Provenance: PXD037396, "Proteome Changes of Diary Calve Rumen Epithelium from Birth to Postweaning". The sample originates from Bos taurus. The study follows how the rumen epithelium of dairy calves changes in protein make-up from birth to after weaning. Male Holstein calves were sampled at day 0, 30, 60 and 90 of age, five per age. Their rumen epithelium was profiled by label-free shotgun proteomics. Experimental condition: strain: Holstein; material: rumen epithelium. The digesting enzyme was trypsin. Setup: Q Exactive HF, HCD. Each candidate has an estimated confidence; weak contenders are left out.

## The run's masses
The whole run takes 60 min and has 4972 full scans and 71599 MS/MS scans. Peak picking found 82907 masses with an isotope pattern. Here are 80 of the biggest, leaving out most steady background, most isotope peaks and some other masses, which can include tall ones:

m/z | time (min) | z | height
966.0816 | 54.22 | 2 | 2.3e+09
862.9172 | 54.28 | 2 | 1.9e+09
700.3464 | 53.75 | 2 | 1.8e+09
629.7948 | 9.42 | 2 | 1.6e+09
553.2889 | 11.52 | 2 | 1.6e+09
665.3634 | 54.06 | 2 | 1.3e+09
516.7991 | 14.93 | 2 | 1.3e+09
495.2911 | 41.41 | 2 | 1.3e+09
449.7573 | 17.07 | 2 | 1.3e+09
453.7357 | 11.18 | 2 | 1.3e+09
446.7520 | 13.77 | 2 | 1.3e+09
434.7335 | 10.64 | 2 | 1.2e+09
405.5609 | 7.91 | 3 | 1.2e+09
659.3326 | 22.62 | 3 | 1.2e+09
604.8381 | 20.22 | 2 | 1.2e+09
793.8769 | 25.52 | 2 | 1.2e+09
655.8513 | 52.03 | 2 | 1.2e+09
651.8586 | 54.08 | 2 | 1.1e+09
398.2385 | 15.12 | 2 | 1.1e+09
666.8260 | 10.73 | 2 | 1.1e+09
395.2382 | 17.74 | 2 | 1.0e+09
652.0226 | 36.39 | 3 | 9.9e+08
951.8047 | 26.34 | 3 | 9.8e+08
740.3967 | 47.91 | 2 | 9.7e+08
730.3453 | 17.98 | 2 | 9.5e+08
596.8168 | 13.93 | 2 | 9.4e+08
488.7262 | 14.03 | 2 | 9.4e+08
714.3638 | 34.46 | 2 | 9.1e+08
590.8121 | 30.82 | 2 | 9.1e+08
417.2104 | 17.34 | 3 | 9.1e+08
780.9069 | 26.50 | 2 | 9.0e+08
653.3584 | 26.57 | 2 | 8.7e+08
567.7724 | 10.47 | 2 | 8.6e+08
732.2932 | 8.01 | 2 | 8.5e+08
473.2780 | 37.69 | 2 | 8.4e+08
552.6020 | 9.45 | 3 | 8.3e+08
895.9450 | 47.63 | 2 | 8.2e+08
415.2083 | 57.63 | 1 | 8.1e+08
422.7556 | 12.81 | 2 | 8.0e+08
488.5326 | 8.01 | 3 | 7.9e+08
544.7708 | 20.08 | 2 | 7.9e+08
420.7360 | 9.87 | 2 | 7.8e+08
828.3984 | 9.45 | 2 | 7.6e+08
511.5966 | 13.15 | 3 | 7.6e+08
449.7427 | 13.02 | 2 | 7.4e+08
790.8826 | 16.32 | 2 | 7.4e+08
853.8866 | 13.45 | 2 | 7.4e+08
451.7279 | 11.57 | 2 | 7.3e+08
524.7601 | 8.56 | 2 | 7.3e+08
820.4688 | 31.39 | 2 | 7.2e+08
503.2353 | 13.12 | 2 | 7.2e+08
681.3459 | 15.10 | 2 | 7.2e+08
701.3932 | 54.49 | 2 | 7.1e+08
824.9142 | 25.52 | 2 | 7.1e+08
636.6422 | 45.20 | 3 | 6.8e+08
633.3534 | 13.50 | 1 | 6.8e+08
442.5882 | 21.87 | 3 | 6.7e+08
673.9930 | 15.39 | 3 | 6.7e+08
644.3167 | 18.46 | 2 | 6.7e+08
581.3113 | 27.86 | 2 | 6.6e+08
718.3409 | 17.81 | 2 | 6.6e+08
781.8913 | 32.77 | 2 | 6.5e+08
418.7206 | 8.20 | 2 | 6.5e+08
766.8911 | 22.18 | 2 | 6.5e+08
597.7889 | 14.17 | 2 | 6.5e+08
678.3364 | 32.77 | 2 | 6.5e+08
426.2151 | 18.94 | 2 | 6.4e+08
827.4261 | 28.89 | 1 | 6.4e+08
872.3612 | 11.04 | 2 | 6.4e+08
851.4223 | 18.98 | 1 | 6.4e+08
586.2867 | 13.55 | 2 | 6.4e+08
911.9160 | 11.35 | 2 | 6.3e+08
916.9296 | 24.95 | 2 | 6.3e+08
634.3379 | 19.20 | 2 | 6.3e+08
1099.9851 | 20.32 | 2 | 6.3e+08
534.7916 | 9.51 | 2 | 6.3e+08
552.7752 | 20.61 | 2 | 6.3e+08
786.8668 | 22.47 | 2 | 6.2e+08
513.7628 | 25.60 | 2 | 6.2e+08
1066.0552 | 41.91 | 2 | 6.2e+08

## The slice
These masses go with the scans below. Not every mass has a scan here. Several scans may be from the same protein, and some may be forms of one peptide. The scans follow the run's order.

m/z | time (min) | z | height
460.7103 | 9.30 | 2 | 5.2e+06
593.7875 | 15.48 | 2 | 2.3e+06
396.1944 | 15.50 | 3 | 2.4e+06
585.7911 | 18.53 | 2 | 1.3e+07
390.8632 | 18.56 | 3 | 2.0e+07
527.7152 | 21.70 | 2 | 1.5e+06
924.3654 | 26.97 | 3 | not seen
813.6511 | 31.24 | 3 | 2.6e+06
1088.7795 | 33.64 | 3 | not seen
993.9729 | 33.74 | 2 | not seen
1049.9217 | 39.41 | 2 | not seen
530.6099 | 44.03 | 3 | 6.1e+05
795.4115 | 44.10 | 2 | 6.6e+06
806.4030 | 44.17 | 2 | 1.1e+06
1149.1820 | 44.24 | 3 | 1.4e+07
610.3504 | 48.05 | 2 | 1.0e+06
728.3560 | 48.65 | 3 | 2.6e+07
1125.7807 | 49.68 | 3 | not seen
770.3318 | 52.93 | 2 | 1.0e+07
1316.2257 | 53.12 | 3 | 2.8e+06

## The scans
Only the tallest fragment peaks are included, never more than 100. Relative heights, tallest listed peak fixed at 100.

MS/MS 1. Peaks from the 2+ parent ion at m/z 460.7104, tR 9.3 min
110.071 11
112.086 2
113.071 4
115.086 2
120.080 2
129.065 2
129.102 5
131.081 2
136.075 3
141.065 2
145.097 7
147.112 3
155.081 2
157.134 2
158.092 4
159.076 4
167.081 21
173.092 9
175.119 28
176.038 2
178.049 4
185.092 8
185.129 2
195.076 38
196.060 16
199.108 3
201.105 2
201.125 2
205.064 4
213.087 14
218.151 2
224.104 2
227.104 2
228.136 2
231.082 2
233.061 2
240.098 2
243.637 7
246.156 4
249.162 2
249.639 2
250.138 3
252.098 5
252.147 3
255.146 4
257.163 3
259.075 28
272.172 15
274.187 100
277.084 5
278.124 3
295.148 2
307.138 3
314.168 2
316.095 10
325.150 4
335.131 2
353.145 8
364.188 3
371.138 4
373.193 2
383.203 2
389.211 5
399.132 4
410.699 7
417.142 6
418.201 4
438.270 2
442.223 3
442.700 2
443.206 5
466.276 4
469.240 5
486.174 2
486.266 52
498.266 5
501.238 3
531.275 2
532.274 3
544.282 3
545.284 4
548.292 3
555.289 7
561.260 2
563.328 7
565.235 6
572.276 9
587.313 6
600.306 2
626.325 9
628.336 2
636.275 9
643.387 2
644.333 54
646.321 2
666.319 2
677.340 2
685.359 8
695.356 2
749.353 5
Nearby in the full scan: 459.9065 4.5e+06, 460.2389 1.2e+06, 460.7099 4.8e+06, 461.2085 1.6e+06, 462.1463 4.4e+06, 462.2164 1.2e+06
Explained peaks:
- 112.086: R-NH3 immonium
- 131.081: int(GT-CO)
- 141.065: int(GT-H2O)
- 158.092: y1-NH3
- 159.076: int(GT)
- 175.119: y1
- 199.108: int(TP)
- 205.064: int(M[+15.9949]G)
- 213.087: b2-CH4SO
- 243.637: y4++
- 257.163: y2-NH3
- 259.075: b2-H2O
- 274.187: y2
- 277.084: b2
- 316.095: b3-H2O
- 389.211: y3
- 417.142: b4-H2O
- 469.240: y4-NH3
- 486.266: y4
- 587.313: y5
- 626.325: y6-H2O
- 644.333: y6
Ranked matches:
1. EM[+15.9949]GTPDVR	0.99
From: Large ribosomal subunit protein eL31 (RPL31, Q56JX3)

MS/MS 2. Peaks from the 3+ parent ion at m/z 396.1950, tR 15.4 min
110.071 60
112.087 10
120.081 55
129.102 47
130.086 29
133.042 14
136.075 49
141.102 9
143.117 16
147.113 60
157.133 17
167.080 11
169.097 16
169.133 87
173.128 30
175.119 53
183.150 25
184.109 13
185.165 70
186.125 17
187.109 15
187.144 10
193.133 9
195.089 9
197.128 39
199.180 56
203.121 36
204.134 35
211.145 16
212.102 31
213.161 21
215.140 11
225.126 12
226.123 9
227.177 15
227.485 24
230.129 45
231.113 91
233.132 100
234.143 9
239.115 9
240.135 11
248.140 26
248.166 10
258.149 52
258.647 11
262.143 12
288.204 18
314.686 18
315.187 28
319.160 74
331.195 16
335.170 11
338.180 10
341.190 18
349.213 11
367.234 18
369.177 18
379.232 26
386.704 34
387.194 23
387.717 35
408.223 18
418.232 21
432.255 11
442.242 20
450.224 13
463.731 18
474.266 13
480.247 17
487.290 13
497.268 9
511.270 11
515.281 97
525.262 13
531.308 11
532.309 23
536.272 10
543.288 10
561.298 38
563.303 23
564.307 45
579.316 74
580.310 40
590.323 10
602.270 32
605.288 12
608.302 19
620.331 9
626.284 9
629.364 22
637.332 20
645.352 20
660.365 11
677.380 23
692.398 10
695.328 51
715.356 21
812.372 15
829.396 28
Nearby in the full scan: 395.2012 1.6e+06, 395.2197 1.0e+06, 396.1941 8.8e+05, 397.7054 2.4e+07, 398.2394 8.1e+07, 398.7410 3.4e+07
Explained peaks:
- 110.071: H immonium
- 129.102: y1-H2O
- 130.086: y1-NH3
- 133.042: C(cam) immonium
- 147.113: y1
- 186.125: y2-H2O
- 187.109: y2-NH3
- 197.128: b2-CH4SO
- 204.134: y2
- 233.132: a2
- 341.190: y3
- 408.223: b4-CH4SO
- 442.242: y4
- 463.731: y8++
- 511.270: y9-H2O++
- 602.270: y5
- 715.356: y6
- 812.372: y7-NH3
- 829.396: y7
Ranked matches:
1. M[+15.9949]IPNLC[+57.0215]THGK	0.99
From: Fibrillin-1 (FBN1, P98133)

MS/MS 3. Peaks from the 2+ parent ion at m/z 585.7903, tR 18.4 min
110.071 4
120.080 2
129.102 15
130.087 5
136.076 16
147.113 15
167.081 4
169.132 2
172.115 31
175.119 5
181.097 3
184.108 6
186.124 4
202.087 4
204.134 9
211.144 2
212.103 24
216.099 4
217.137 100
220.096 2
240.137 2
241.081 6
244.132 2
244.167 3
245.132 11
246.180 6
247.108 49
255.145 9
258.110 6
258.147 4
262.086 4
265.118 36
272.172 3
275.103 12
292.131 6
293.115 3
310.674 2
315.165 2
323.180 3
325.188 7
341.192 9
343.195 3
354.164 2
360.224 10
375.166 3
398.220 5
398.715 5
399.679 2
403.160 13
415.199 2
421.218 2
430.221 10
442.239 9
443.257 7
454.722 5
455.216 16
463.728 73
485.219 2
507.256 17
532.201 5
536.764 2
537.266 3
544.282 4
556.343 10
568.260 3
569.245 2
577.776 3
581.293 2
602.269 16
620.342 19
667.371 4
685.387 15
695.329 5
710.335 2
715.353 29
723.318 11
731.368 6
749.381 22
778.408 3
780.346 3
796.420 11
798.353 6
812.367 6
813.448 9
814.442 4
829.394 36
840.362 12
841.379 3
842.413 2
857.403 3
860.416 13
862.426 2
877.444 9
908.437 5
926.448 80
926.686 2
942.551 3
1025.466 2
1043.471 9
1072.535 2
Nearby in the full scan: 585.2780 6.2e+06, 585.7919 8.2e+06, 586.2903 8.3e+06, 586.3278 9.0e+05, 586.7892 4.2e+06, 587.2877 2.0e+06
Against scan 2, this peptide measures about 16.00 Da lighter. The peaks in common include that scan's y1, y2, y3, y4, y5, y6, y7 and y8++.
Explained peaks:
- 110.071: H immonium
- 129.102: y1-H2O
- 130.087: y1-NH3
- 147.113: y1
- 184.108: int(PN-CO)
- 186.124: y2-H2O
- 204.134: y2
- 211.144: int(IP)
- 212.103: int(PN)
- 217.137: a2
- 245.132: b2
- 262.086: int(C[+57.0215]T)
- 323.180: y3-H2O
- 325.188: int(IPN)
- 341.192: y3
- 375.166: int(LC[+57.0215]T)
- 415.199: y7++
- 442.239: y4
- 454.722: y8-H2O++
- 455.216: y8-NH3++
- 463.728: y8++
- 485.219: int(PNLC[+57.0215])
- 602.269: y5
- 715.353: y6
- 723.318: int(PNLC[+57.0215]TH)
- 829.394: y7
- 908.437: y8-H2O
- 926.448: y8
Ranked matches:
1. MIPNLC[+57.0215]THGK	0.99
From: Fibrillin-1 (FBN1, P98133)

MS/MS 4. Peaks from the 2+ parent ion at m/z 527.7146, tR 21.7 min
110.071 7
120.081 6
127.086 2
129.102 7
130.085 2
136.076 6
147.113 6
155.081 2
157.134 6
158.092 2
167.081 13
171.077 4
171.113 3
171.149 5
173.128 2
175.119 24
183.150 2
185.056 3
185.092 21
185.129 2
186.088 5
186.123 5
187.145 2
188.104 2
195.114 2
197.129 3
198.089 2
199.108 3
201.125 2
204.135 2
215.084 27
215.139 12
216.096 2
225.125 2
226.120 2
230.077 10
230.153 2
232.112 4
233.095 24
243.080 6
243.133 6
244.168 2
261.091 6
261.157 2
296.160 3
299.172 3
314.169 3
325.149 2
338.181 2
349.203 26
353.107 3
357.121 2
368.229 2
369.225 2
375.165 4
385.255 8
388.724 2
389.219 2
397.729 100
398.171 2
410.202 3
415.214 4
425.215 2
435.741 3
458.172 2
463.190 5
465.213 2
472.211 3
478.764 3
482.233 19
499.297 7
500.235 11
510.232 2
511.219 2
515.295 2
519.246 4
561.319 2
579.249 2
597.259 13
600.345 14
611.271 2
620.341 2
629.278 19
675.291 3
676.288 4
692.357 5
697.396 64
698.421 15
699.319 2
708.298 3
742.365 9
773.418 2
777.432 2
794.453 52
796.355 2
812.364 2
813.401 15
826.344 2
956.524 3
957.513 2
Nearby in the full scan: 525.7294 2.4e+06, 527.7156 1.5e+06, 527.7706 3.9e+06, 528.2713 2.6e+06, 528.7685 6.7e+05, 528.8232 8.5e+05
Explained peaks:
- 136.076: Y immonium
- 158.092: y1-NH3
- 175.119: y1
- 215.084: a2
- 243.080: b2
- 338.181: y2
- 357.121: b3
- 398.171: y7-NH3++
- 425.215: y3
- 458.172: b4
- 465.213: y4-NH3
- 482.233: y4
- 579.249: y5-H2O
- 597.259: y5
- 812.364: y7
Ranked matches:
1. C[+39.9949]VNTDGSYR	0.75
From: Fibrillin-1 (FBN1, P98133), if the peptide is right

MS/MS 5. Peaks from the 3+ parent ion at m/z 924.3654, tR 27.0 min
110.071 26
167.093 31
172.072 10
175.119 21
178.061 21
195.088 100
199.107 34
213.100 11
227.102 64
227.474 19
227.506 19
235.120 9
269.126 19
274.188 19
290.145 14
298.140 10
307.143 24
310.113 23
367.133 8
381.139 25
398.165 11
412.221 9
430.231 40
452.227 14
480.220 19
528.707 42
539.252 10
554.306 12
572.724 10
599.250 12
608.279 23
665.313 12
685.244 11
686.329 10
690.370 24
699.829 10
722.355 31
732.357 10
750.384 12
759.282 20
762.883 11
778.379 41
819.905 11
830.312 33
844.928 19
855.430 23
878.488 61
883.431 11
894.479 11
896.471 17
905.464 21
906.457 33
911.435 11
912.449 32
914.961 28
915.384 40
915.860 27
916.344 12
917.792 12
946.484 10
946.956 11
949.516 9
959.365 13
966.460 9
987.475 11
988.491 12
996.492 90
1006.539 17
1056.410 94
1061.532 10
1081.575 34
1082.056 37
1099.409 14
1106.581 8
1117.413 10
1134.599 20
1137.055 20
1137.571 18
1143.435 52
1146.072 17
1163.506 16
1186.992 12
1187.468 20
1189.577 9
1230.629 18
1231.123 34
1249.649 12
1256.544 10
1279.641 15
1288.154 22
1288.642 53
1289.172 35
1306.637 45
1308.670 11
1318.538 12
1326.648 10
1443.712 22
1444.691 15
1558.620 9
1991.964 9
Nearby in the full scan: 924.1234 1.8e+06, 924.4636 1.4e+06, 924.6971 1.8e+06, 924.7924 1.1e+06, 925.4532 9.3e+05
Explained peaks:
- 172.072: b2
- 269.126: b3
- 307.143: y2
- 381.139: b4-NH3
- 398.165: b4
- 528.707: y8++
- 599.250: y4
- 759.282: y5
- 830.312: y6
- 959.365: y7
- 1056.410: y8
- 1143.435: y9
- 1187.468: y21++
- 1256.544: y10
Ranked matches:
1. GNPEPPASGEM[+15.9949]DDN[+0.9840]SLSPEAC[+57.0215]YEC[+57.0215]K	0.40
2. GNPEPPASGEM[+15.9949]DDNSLSPEAC[+57.0215]YEC[+57.0215]K isolated at M+1	0.25
3. GNPEPP[+15.9949]ASGEMDDNSLSPEAC[+57.0215]YEC[+57.0215]K isolated at M+1	0.10
4. GNPEP[+15.9949]PASGEMDDNSLSPEAC[+57.0215]YEC[+57.0215]K isolated at M+1	0.10
From: Fibrillin-1 (FBN1, P98133)

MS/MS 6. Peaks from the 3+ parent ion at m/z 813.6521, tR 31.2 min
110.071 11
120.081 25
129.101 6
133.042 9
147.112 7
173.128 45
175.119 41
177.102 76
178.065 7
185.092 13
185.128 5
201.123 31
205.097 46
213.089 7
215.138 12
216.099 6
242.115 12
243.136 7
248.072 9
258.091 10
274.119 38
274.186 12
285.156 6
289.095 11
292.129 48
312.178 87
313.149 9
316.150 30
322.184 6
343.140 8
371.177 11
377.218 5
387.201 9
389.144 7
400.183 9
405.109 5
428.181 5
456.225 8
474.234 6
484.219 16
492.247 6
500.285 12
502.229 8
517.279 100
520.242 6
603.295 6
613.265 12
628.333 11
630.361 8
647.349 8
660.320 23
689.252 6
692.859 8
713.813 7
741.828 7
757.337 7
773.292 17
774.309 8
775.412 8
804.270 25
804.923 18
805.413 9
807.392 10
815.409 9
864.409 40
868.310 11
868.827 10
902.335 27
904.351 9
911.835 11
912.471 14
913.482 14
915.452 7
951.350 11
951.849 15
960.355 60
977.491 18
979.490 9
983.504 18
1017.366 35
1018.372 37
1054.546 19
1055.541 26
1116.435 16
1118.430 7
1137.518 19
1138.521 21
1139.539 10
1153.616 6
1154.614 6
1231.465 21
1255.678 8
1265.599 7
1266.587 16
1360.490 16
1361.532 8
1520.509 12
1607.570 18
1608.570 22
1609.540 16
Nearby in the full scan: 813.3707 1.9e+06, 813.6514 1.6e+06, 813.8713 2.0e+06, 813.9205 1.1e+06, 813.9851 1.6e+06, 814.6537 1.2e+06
Explained peaks:
- 110.071: H immonium
- 120.081: F immonium
- 133.042: C(cam) immonium
- 173.128: int(SL-CO)
- 175.119: y1
- 177.102: a2
- 185.092: int(PS)
- 201.123: int(SL)
- 205.097: b2
- 216.099: int(SGA)
- 242.115: int(PSG)
- 274.119: b3-H2O
- 292.129: b3
- 312.178: y2
- 313.149: int(PSGA)
- 316.150: int(SLD)
- 387.201: b4-H2O
- 400.183: int(PSGAS)
- 405.109: int(C[+57.0215]ED)
- 484.219: y4
- 492.247: a5
- 502.229: b5-H2O
- 520.242: b5
- 613.265: y5
- 773.292: y6
- 868.310: y15++
- 902.335: y7
- 911.835: y16++
- 951.350: y17-H2O++
- 951.849: y17-NH3++
- 960.355: y17++
- 1017.366: y8
- 1018.372: y8 13C
- 1116.435: y9
- 1231.465: y10
- 1360.490: y11
- 1520.509: y12
- 1607.570: y13
- 1608.570: y13 13C
Ranked matches:
1. GFSLDPSGASC[+57.0215]EDVDEC[+57.0215]EGN[+0.9840]HR	0.98
From: Fibrillin-1 (FBN1, P98133)

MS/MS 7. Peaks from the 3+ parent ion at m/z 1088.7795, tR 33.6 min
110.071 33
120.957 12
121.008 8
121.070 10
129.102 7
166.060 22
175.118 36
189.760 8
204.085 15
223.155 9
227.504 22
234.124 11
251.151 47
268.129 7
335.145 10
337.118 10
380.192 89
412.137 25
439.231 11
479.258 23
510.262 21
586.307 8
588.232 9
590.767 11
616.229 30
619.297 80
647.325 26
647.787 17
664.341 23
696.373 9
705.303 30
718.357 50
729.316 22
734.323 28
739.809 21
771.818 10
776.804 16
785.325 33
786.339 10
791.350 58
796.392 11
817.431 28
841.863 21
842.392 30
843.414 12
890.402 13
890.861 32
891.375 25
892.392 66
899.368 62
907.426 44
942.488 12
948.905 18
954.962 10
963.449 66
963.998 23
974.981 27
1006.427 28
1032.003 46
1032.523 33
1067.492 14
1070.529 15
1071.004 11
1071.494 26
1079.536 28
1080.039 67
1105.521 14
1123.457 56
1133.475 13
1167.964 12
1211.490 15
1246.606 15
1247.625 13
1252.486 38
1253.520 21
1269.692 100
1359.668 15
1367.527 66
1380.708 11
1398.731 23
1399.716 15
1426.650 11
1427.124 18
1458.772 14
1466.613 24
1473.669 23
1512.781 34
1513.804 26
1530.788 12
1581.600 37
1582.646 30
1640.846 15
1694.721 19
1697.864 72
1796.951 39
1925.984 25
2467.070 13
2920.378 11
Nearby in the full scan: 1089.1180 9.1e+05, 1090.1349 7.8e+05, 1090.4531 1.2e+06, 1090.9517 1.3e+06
Explained peaks:
- 110.071: H immonium
- 175.118: y1
- 335.145: y2
- 412.137: b3
- 588.232: a5
- 590.767: b10++
- 616.229: b5
- 619.297: y5
- 647.787: b11++
- 705.303: b12++
- 729.316: b6
- 734.323: y6
- 776.804: b13-NH3++
- 785.325: b13++
- 791.350: y7
- 841.863: b14++
- 842.392: b7
- 890.861: b15-NH3++
- 892.392: y8
- 899.368: b15++
- 948.905: b16++
- 963.449: y9
- 1006.427: b17++
- 1123.457: y10
- 1167.964: y20++
- 1211.490: y21++
- 1252.486: y11
- 1367.527: y12
- 1466.613: y13
- 1581.600: y14
- 1694.721: y15
Ranked matches:
1. C[+57.0215]NHGFILSHNNDC[+57.0215]IDVDEC[+57.0215]ATGN[+0.9840]GNLC[+57.0215]R isolated at M+1	0.90
From: Fibrillin-1 (FBN1, P98133)

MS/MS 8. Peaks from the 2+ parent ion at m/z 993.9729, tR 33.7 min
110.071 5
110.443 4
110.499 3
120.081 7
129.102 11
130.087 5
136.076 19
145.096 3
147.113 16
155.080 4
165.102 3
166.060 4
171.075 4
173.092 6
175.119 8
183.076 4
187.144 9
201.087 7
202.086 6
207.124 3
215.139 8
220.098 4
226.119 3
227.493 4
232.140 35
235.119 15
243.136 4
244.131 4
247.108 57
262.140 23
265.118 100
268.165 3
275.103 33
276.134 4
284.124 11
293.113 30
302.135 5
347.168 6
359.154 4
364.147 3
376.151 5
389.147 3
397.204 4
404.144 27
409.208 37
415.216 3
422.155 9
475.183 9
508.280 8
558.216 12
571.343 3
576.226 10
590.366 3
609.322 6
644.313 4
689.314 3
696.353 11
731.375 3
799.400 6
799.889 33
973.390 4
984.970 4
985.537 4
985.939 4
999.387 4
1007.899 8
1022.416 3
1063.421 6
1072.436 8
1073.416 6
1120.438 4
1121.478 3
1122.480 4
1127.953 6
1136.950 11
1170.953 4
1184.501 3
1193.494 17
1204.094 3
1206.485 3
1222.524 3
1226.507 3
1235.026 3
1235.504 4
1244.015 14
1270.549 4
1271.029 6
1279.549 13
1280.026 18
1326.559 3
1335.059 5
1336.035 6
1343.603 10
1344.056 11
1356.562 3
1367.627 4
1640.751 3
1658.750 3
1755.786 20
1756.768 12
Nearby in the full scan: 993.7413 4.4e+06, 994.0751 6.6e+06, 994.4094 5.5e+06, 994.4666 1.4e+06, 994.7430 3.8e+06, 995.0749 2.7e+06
Explained peaks:
- 136.076: Y immonium
- 175.119: y1
- 232.140: y2
- 347.168: y3
- 389.147: b3
- 644.313: b5
- 799.889: y14++
- 1121.478: b9
- 1122.480: b9 13C
- 1326.559: y12-NH3
- 1343.603: y12
- 1640.751: b14
- 1755.786: b15
Ranked matches:
1. C[+57.0215]IDVRPGYC[+57.0215]YTALAN[+0.9840]GR	0.35
From: Fibrillin-1 (FBN1, P98133), if the peptide is right

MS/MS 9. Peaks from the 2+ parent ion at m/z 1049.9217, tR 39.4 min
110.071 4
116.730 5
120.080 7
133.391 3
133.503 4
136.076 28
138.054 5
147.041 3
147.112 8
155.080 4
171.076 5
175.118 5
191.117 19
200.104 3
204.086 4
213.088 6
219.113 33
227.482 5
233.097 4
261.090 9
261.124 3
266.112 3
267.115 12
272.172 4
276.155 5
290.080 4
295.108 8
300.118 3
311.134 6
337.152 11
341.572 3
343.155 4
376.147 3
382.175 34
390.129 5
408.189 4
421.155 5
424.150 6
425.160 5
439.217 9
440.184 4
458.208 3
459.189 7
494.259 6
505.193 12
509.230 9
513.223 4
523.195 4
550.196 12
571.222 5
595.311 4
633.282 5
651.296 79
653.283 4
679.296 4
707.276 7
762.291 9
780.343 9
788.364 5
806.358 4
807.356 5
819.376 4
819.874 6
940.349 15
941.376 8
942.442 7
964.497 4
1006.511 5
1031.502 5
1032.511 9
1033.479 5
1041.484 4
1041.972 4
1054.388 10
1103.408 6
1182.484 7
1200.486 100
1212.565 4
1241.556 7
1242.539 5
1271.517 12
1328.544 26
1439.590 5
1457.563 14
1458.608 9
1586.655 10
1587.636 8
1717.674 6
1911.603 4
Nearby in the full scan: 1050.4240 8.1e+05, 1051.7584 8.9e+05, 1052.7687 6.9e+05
Explained peaks:
- 120.080: F immonium
- 136.076: Y immonium
- 147.112: y1
- 191.117: a2
- 213.088: int(PD)
- 219.113: b2
- 233.097: int(ME-CO)
- 261.090: int(ME)
- 261.124: int(PY)
- 276.155: y2
- 290.080: int(C[+57.0215]E)
- 376.147: int(PDY)
- 382.175: b3
- 390.129: int(MEE)
- 421.155: int(PYC[+57.0215])
- 424.150: int(YME)
- 439.217: y3
- 505.193: int(EPDY)
- 513.223: b4
- 550.196: int(PYC[+57.0215]E)
- 571.222: int(FYME)
- 633.282: y5-H2O
- 651.296: y5
- 780.343: y6
- 1182.484: y9-H2O
- 1200.486: y9
- 1271.517: y10
- 1328.544: y11
- 1439.590: y12-H2O
- 1717.674: y14
Ranked matches:
1. AFYMEEGAPYC[+57.0215]EPDYEK	0.99
From: PDZ and LIM domain protein 7 (PDLIM7, Q3SX40)

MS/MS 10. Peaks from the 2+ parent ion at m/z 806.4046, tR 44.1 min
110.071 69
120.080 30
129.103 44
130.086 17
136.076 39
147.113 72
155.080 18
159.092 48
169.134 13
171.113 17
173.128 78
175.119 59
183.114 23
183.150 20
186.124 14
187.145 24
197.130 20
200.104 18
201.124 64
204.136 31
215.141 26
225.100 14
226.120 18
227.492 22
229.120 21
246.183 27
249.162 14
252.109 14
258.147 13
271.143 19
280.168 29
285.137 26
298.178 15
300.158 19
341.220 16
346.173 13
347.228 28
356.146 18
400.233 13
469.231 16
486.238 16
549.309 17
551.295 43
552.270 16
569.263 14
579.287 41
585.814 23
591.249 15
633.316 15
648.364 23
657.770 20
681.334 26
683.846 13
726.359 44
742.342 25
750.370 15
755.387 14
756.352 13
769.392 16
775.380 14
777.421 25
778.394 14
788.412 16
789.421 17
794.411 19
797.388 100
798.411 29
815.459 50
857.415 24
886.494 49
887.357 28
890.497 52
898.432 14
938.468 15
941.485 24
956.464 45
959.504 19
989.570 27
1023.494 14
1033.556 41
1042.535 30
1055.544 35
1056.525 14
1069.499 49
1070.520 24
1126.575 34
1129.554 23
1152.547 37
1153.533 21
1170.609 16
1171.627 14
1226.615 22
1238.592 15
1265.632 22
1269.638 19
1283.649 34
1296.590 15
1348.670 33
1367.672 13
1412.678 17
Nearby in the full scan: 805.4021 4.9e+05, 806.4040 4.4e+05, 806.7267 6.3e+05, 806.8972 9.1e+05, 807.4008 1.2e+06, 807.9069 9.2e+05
Explained peaks:
- 129.103: y1-H2O
- 130.086: y1-NH3
- 147.113: y1
- 159.092: W immonium
- 171.113: b2
- 186.124: y2-H2O
- 204.136: y2
- 300.158: b3
- 486.238: b4
- 756.352: y8
- 797.388: parent-H2O++
- 938.468: y10-H2O
- 956.464: y10
- 1055.544: y11
- 1126.575: y12
Ranked matches:
1. LGEWAVVTGSTDGIGK with a sodium ion in place of a proton (+21.982 Da) (unlocalised)	0.75
From: Very-long-chain 3-oxoacyl-CoA reductase (HSD17B12, F6RBM0), if the peptide is right

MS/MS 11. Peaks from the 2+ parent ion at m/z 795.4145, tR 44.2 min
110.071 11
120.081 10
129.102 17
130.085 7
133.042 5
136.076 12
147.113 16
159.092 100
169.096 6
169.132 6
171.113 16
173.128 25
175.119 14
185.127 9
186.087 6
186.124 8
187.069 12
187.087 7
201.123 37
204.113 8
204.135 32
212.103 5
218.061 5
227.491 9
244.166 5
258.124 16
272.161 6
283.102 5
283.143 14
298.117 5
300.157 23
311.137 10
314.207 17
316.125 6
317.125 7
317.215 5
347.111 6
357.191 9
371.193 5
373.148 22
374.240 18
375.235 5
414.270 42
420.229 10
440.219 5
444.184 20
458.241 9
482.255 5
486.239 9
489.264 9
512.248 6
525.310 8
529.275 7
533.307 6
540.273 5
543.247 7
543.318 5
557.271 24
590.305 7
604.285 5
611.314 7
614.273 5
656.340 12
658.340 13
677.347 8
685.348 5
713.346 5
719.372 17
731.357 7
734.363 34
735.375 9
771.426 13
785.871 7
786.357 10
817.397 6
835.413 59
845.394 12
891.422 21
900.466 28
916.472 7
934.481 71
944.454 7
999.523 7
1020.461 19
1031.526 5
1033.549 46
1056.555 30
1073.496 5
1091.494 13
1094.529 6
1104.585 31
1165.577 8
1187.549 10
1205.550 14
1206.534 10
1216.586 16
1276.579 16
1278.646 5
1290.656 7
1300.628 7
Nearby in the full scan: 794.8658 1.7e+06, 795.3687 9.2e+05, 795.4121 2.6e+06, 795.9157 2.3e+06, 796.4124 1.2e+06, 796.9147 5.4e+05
Explained peaks:
- 129.102: y1-H2O
- 130.085: y1-NH3
- 147.113: y1
- 159.092: W immonium
- 171.113: b2
- 173.128: int(VT-CO)
- 186.124: y2-H2O
- 187.069: int(GE)
- 201.123: int(VT)
- 204.135: y2
- 258.124: int(WA)
- 272.161: a3
- 300.157: b3
- 317.215: y3
- 357.191: int(WAV)
- 373.148: int(GEW)
- 374.240: y4
- 444.184: int(GEWA)
- 458.241: a4
- 486.239: b4
- 489.264: y5
- 529.275: a5
- 557.271: b5
- 590.305: y6
- 656.340: b6
- 677.347: y7
- 734.363: y8
- 817.397: y9-H2O
- 835.413: y9
- 916.472: y10-H2O
- 934.481: y10
- 1033.549: y11
- 1104.585: y12
- 1216.586: b12
- 1290.656: y13
Ranked matches:
1. LGEWAVVTGSTDGIGK	0.99
From: Very-long-chain 3-oxoacyl-CoA reductase (HSD17B12, F6RBM0)

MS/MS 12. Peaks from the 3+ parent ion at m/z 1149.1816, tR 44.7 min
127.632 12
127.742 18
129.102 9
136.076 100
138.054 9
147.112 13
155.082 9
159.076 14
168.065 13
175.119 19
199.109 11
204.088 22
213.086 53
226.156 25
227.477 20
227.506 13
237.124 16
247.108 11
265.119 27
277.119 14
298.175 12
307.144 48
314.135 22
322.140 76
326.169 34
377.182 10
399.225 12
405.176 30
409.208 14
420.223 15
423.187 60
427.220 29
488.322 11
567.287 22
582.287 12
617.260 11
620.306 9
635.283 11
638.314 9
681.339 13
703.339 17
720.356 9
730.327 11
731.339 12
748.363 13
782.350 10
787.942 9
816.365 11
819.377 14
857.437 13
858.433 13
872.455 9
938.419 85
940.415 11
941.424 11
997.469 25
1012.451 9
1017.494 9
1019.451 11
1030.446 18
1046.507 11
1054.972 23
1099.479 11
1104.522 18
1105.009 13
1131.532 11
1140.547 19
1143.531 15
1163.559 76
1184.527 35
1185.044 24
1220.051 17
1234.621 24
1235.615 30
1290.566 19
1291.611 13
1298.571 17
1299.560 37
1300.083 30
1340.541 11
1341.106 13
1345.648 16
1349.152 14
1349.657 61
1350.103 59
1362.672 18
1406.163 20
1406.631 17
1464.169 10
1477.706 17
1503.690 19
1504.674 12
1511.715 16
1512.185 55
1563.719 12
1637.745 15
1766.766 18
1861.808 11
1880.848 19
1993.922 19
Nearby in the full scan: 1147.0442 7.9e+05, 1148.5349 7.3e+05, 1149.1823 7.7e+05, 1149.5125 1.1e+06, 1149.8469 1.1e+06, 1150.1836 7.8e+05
Explained peaks:
- 129.102: y1-H2O
- 136.076: Y immonium
- 147.112: y1
- 159.076: b2
- 199.109: int(TP)
- 213.086: int(PD)
- 226.156: int(PK)
- 237.124: int(YT-CO)
- 247.108: int(YT-H2O)
- 265.119: int(YT)
- 307.144: y2
- 314.135: int(TPD)
- 322.140: b3
- 326.169: int(PDI)
- 405.176: b4-H2O
- 420.223: y3
- 423.187: b4
- 427.220: int(TPDI)
- 567.287: y4
- 582.287: y9++
- 617.260: b6-H2O
- 681.339: y5
- 720.356: a7
- 730.327: b7-H2O
- 748.363: b7
- 819.377: y13++
- 938.419: y7
- 997.469: y16++
- 1054.972: y17++
- 1163.559: y9
- 1184.527: y19++
- 1220.051: y20++
- 1234.621: y10
- 1235.615: y10 13C
- 1290.566: y22-NH3++
- 1345.648: y11-NH3
- 1362.672: y11
- 1477.706: y12
- 1504.674: b27-H2O++
- 1512.185: y26++
- 1637.745: y13
- 1766.766: y14
- 1993.922: y16
Ranked matches:
1. TGYTPDITGTAC[+57.0215]VDLNEC[+57.0215]N[+0.9840]QAPKPC[+57.0215]NFIC[+57.0215]K	0.98
From: Fibrillin-1 (FBN1, P98133)

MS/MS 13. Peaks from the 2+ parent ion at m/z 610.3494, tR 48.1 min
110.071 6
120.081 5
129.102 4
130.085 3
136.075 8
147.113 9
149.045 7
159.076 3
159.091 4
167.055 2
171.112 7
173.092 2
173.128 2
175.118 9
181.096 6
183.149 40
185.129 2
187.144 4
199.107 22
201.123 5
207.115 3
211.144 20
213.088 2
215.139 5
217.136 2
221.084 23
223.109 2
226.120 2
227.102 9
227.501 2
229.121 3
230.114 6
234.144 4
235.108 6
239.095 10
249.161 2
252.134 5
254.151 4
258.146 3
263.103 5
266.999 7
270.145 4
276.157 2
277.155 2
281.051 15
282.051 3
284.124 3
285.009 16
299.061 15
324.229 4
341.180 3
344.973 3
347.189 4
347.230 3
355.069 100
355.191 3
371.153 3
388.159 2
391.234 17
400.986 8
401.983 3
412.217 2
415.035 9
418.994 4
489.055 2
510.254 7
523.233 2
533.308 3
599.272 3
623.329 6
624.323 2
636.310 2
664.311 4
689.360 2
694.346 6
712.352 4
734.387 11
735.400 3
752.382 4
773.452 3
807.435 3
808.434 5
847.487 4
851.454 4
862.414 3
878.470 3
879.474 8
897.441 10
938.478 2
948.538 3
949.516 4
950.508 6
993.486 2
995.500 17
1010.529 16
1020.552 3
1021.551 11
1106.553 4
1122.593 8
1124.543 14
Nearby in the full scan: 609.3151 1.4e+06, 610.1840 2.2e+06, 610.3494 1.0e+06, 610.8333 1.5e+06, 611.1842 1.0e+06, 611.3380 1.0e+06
Explained peaks:
- 120.081: F immonium
- 129.102: y1-H2O
- 130.085: y1-NH3
- 147.113: y1
- 159.076: b2
- 254.151: b3-H2O
- 277.155: y2-NH3
- 355.191: b4-H2O
- 391.234: y3
- 847.487: y7
- 948.538: y8
Ranked matches:
1. ASLTLETIPFK	0.90
From: Protein-glutamine gamma-glutamyltransferase 5 (TGM5, A0A3Q1MID2)

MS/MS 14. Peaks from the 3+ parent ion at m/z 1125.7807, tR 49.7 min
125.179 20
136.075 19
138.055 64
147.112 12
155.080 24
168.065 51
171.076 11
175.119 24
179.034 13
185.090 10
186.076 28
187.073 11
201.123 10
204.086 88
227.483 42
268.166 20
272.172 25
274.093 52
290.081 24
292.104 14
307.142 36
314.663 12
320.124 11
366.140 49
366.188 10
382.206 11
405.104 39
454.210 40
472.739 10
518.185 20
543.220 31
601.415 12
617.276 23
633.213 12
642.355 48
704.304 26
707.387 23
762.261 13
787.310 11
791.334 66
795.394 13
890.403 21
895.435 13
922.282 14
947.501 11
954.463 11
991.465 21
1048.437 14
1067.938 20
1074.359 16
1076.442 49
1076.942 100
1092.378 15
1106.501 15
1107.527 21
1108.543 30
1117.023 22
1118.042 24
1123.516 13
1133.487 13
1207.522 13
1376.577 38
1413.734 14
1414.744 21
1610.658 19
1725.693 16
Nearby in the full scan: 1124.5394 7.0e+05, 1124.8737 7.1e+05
Explained peaks:
- 136.075: Y immonium
- 147.112: y1
- 268.166: int(IPG)
- 290.081: b2
- 307.142: y2
- 405.104: b3
- 454.210: y3
- 518.185: b4
- 543.220: int(PGIC[+57.0215]D)
- 617.276: y4
- 633.213: b5
- 704.304: y5
- 762.261: b6
- 791.334: y6
- 890.403: y7
- 922.282: b7
- 991.465: y8
- 1067.938: y19-H2O++
- 1076.942: y19++
- 1092.378: b9-H2O
- 1106.501: y9
- 1133.487: y20++
- 1207.522: y10
- 1610.658: y14
- 1725.693: y15
Ranked matches:
1. C[+57.0215]EDIDEC[+57.0215]STIPGIC[+57.0215]DGGEC[+57.0215]TN[+0.9840]TVSSYFC[+57.0215]K	0.90
2. C[+57.0215]EDIDEC[+57.0215]STIPGIC[+57.0215]DGGEC[+57.0215]TNTVSSYFC[+57.0215]K isolated at M+1	0.05
From: Fibrillin-1 (FBN1, P98133)

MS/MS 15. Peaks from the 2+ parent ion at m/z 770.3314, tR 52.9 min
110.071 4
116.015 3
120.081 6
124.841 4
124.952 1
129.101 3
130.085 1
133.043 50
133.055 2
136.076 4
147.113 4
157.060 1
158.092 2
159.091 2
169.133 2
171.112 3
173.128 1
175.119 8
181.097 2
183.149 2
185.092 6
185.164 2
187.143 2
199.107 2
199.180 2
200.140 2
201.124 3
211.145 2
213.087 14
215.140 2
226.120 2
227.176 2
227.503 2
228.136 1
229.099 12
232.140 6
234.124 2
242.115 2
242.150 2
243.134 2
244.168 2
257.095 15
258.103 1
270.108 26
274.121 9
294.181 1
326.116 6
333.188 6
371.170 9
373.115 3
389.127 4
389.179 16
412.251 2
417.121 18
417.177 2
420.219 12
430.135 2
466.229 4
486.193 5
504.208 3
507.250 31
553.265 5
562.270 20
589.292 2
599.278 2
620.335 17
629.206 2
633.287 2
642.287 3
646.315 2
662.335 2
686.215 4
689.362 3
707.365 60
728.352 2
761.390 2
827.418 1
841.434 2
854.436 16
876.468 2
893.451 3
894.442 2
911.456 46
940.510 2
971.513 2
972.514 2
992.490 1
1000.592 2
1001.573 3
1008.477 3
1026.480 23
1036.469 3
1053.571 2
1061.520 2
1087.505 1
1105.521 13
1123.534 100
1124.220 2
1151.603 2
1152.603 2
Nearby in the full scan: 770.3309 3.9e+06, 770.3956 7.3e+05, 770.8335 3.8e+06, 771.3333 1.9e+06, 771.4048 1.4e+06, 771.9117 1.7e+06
Explained peaks:
- 116.015: a1
- 120.081: F immonium
- 133.043: C(cam) immonium
- 158.092: y1-NH3
- 173.128: int(SL-CO)
- 175.119: y1
- 185.092: int(PD-CO)
- 201.124: int(SL)
- 213.087: int(PD)
- 229.099: a2
- 232.140: y2
- 257.095: b2
- 270.108: int(PDG)
- 274.121: int(LC[+57.0215])
- 333.188: y3
- 373.115: int(C[+57.0215]PD)
- 389.127: a3
- 417.121: b3
- 417.177: int(PDGF)
- 420.219: y4
- 430.135: int(C[+57.0215]PDG)
- 504.208: int(PDGFS)
- 507.250: y5
- 553.265: y11-H2O++
- 562.270: y11++
- 620.335: y6
- 629.206: b5
- 633.287: y12-H2O++
- 642.287: y12++
- 689.362: y7-H2O
- 707.365: y7
- 854.436: y8
- 893.451: y9-H2O
- 911.456: y9
- 1008.477: y10-H2O
- 1026.480: y10
- 1105.521: y11-H2O
- 1123.534: y11
Ranked matches:
1. C[+39.9949]LC[+57.0215]PDGFSLSSTGR	0.75
From: Fibrillin-1 (FBN1, P98133), if the peptide is right

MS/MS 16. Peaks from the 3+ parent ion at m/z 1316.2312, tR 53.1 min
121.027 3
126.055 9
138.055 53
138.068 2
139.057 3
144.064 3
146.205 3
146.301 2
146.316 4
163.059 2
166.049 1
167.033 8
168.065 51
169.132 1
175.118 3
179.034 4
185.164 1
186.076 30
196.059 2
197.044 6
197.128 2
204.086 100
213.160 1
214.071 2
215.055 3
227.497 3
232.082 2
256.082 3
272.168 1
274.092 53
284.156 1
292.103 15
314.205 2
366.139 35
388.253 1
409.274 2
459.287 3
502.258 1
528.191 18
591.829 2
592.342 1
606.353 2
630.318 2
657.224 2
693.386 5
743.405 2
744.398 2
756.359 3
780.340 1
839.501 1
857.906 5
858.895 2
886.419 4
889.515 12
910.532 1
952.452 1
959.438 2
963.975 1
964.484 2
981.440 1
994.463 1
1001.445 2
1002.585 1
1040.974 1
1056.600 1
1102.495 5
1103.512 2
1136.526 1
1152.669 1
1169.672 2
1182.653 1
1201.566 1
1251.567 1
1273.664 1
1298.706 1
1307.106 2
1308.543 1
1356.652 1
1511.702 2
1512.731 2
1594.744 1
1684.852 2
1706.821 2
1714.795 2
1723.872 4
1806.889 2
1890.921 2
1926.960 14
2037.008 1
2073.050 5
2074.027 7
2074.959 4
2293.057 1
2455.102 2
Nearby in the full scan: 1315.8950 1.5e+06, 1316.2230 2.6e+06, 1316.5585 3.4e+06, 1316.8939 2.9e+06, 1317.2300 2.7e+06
Explained peaks:
- 138.055: HexNAc fragment oxonium
- 139.057: HexNAc fragment oxonium 13C
- 144.064: HexNAc fragment oxonium
- 168.065: HexNAc-2H2O oxonium
- 169.132: int(PV-CO)
- 175.118: y1
- 185.164: a2
- 186.076: HexNAc-H2O oxonium
- 197.128: int(PV)
- 204.086: HexNAc oxonium
- 213.160: b2
- 274.092: NeuAc-H2O oxonium
- 292.103: NeuAc oxonium
- 366.139: HexHexNAc oxonium
- 409.274: b4
- 528.191: Hex2HexNAc oxonium
- 657.224: HexHexNAcNeuAc oxonium
- 756.359: y12++
- 886.419: y6
- 963.975: Y1++
- 964.484: Y1++ 13C
- 1001.445: y7
- 1102.495: y8
- 1201.566: y9
- 1511.702: y12
- 1723.872: Y0
- 1926.960: Y1
- 2073.050: Y1+Fuc
Ranked matches:
1. VLPVN[+2221.7878]VTDYC[+57.0215]QLFR isolated at M+1	0.90
From: Fibrillin-1 (FBN1, P98133)

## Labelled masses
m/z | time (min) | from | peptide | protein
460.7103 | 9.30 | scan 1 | EM[+15.9949]GTPDVR | RPL31
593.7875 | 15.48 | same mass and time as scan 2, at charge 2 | M[+15.9949]IPNLC[+57.0215]THGK | FBN1
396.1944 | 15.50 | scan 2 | M[+15.9949]IPNLC[+57.0215]THGK | FBN1
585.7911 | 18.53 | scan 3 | MIPNLC[+57.0215]THGK | FBN1
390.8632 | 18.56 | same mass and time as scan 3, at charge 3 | MIPNLC[+57.0215]THGK | FBN1
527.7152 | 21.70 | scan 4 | C[+39.9949]VNTDGSYR (uncertain) | FBN1, if the peptide is right
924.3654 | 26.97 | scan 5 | GNPEPPASGEM[+15.9949]DDN[+0.9840]SLSPEAC[+57.0215]YEC[+57.0215]K (modification uncertain) | FBN1
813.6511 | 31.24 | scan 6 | GFSLDPSGASC[+57.0215]EDVDEC[+57.0215]EGN[+0.9840]HR | FBN1
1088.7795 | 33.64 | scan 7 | C[+57.0215]NHGFILSHNNDC[+57.0215]IDVDEC[+57.0215]ATGN[+0.9840]GNLC[+57.0215]R isolated at M+1 | FBN1
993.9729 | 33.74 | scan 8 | C[+57.0215]IDVRPGYC[+57.0215]YTALAN[+0.9840]GR (only a guess) | FBN1, if the peptide is right
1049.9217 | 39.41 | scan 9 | AFYMEEGAPYC[+57.0215]EPDYEK | PDLIM7
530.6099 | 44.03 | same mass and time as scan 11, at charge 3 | LGEWAVVTGSTDGIGK | HSD17B12
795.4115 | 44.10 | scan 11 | LGEWAVVTGSTDGIGK | HSD17B12
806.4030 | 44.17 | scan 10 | LGEWAVVTGSTDGIGK + a sodium ion in place of a proton (+21.982 Da) (site open) (uncertain) | HSD17B12, if the peptide is right
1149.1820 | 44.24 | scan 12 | TGYTPDITGTAC[+57.0215]VDLNEC[+57.0215]N[+0.9840]QAPKPC[+57.0215]NFIC[+57.0215]K | FBN1
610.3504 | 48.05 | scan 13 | ASLTLETIPFK | TGM5
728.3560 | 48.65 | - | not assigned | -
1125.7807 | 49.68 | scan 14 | C[+57.0215]EDIDEC[+57.0215]STIPGIC[+57.0215]DGGEC[+57.0215]TN[+0.9840]TVSSYFC[+57.0215]K | FBN1
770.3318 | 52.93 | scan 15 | C[+39.9949]LC[+57.0215]PDGFSLSSTGR (uncertain) | FBN1, if the peptide is right
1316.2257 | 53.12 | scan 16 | VLPVN[+2221.7878]VTDYC[+57.0215]QLFR isolated at M+1 | FBN1

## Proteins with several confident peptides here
- Scans 2, 3, 5, 6, 7, 12, 14 and 16: 7 peptides of Fibrillin-1 (FBN1, P98133). These scans cover residues 286-314, 444-457, 1034-1043, 1916-1943, 2431-2460, 2555-2576 and 2695-2719 of its 2871 residues. Scans 4, 8 and 15 may belong here too.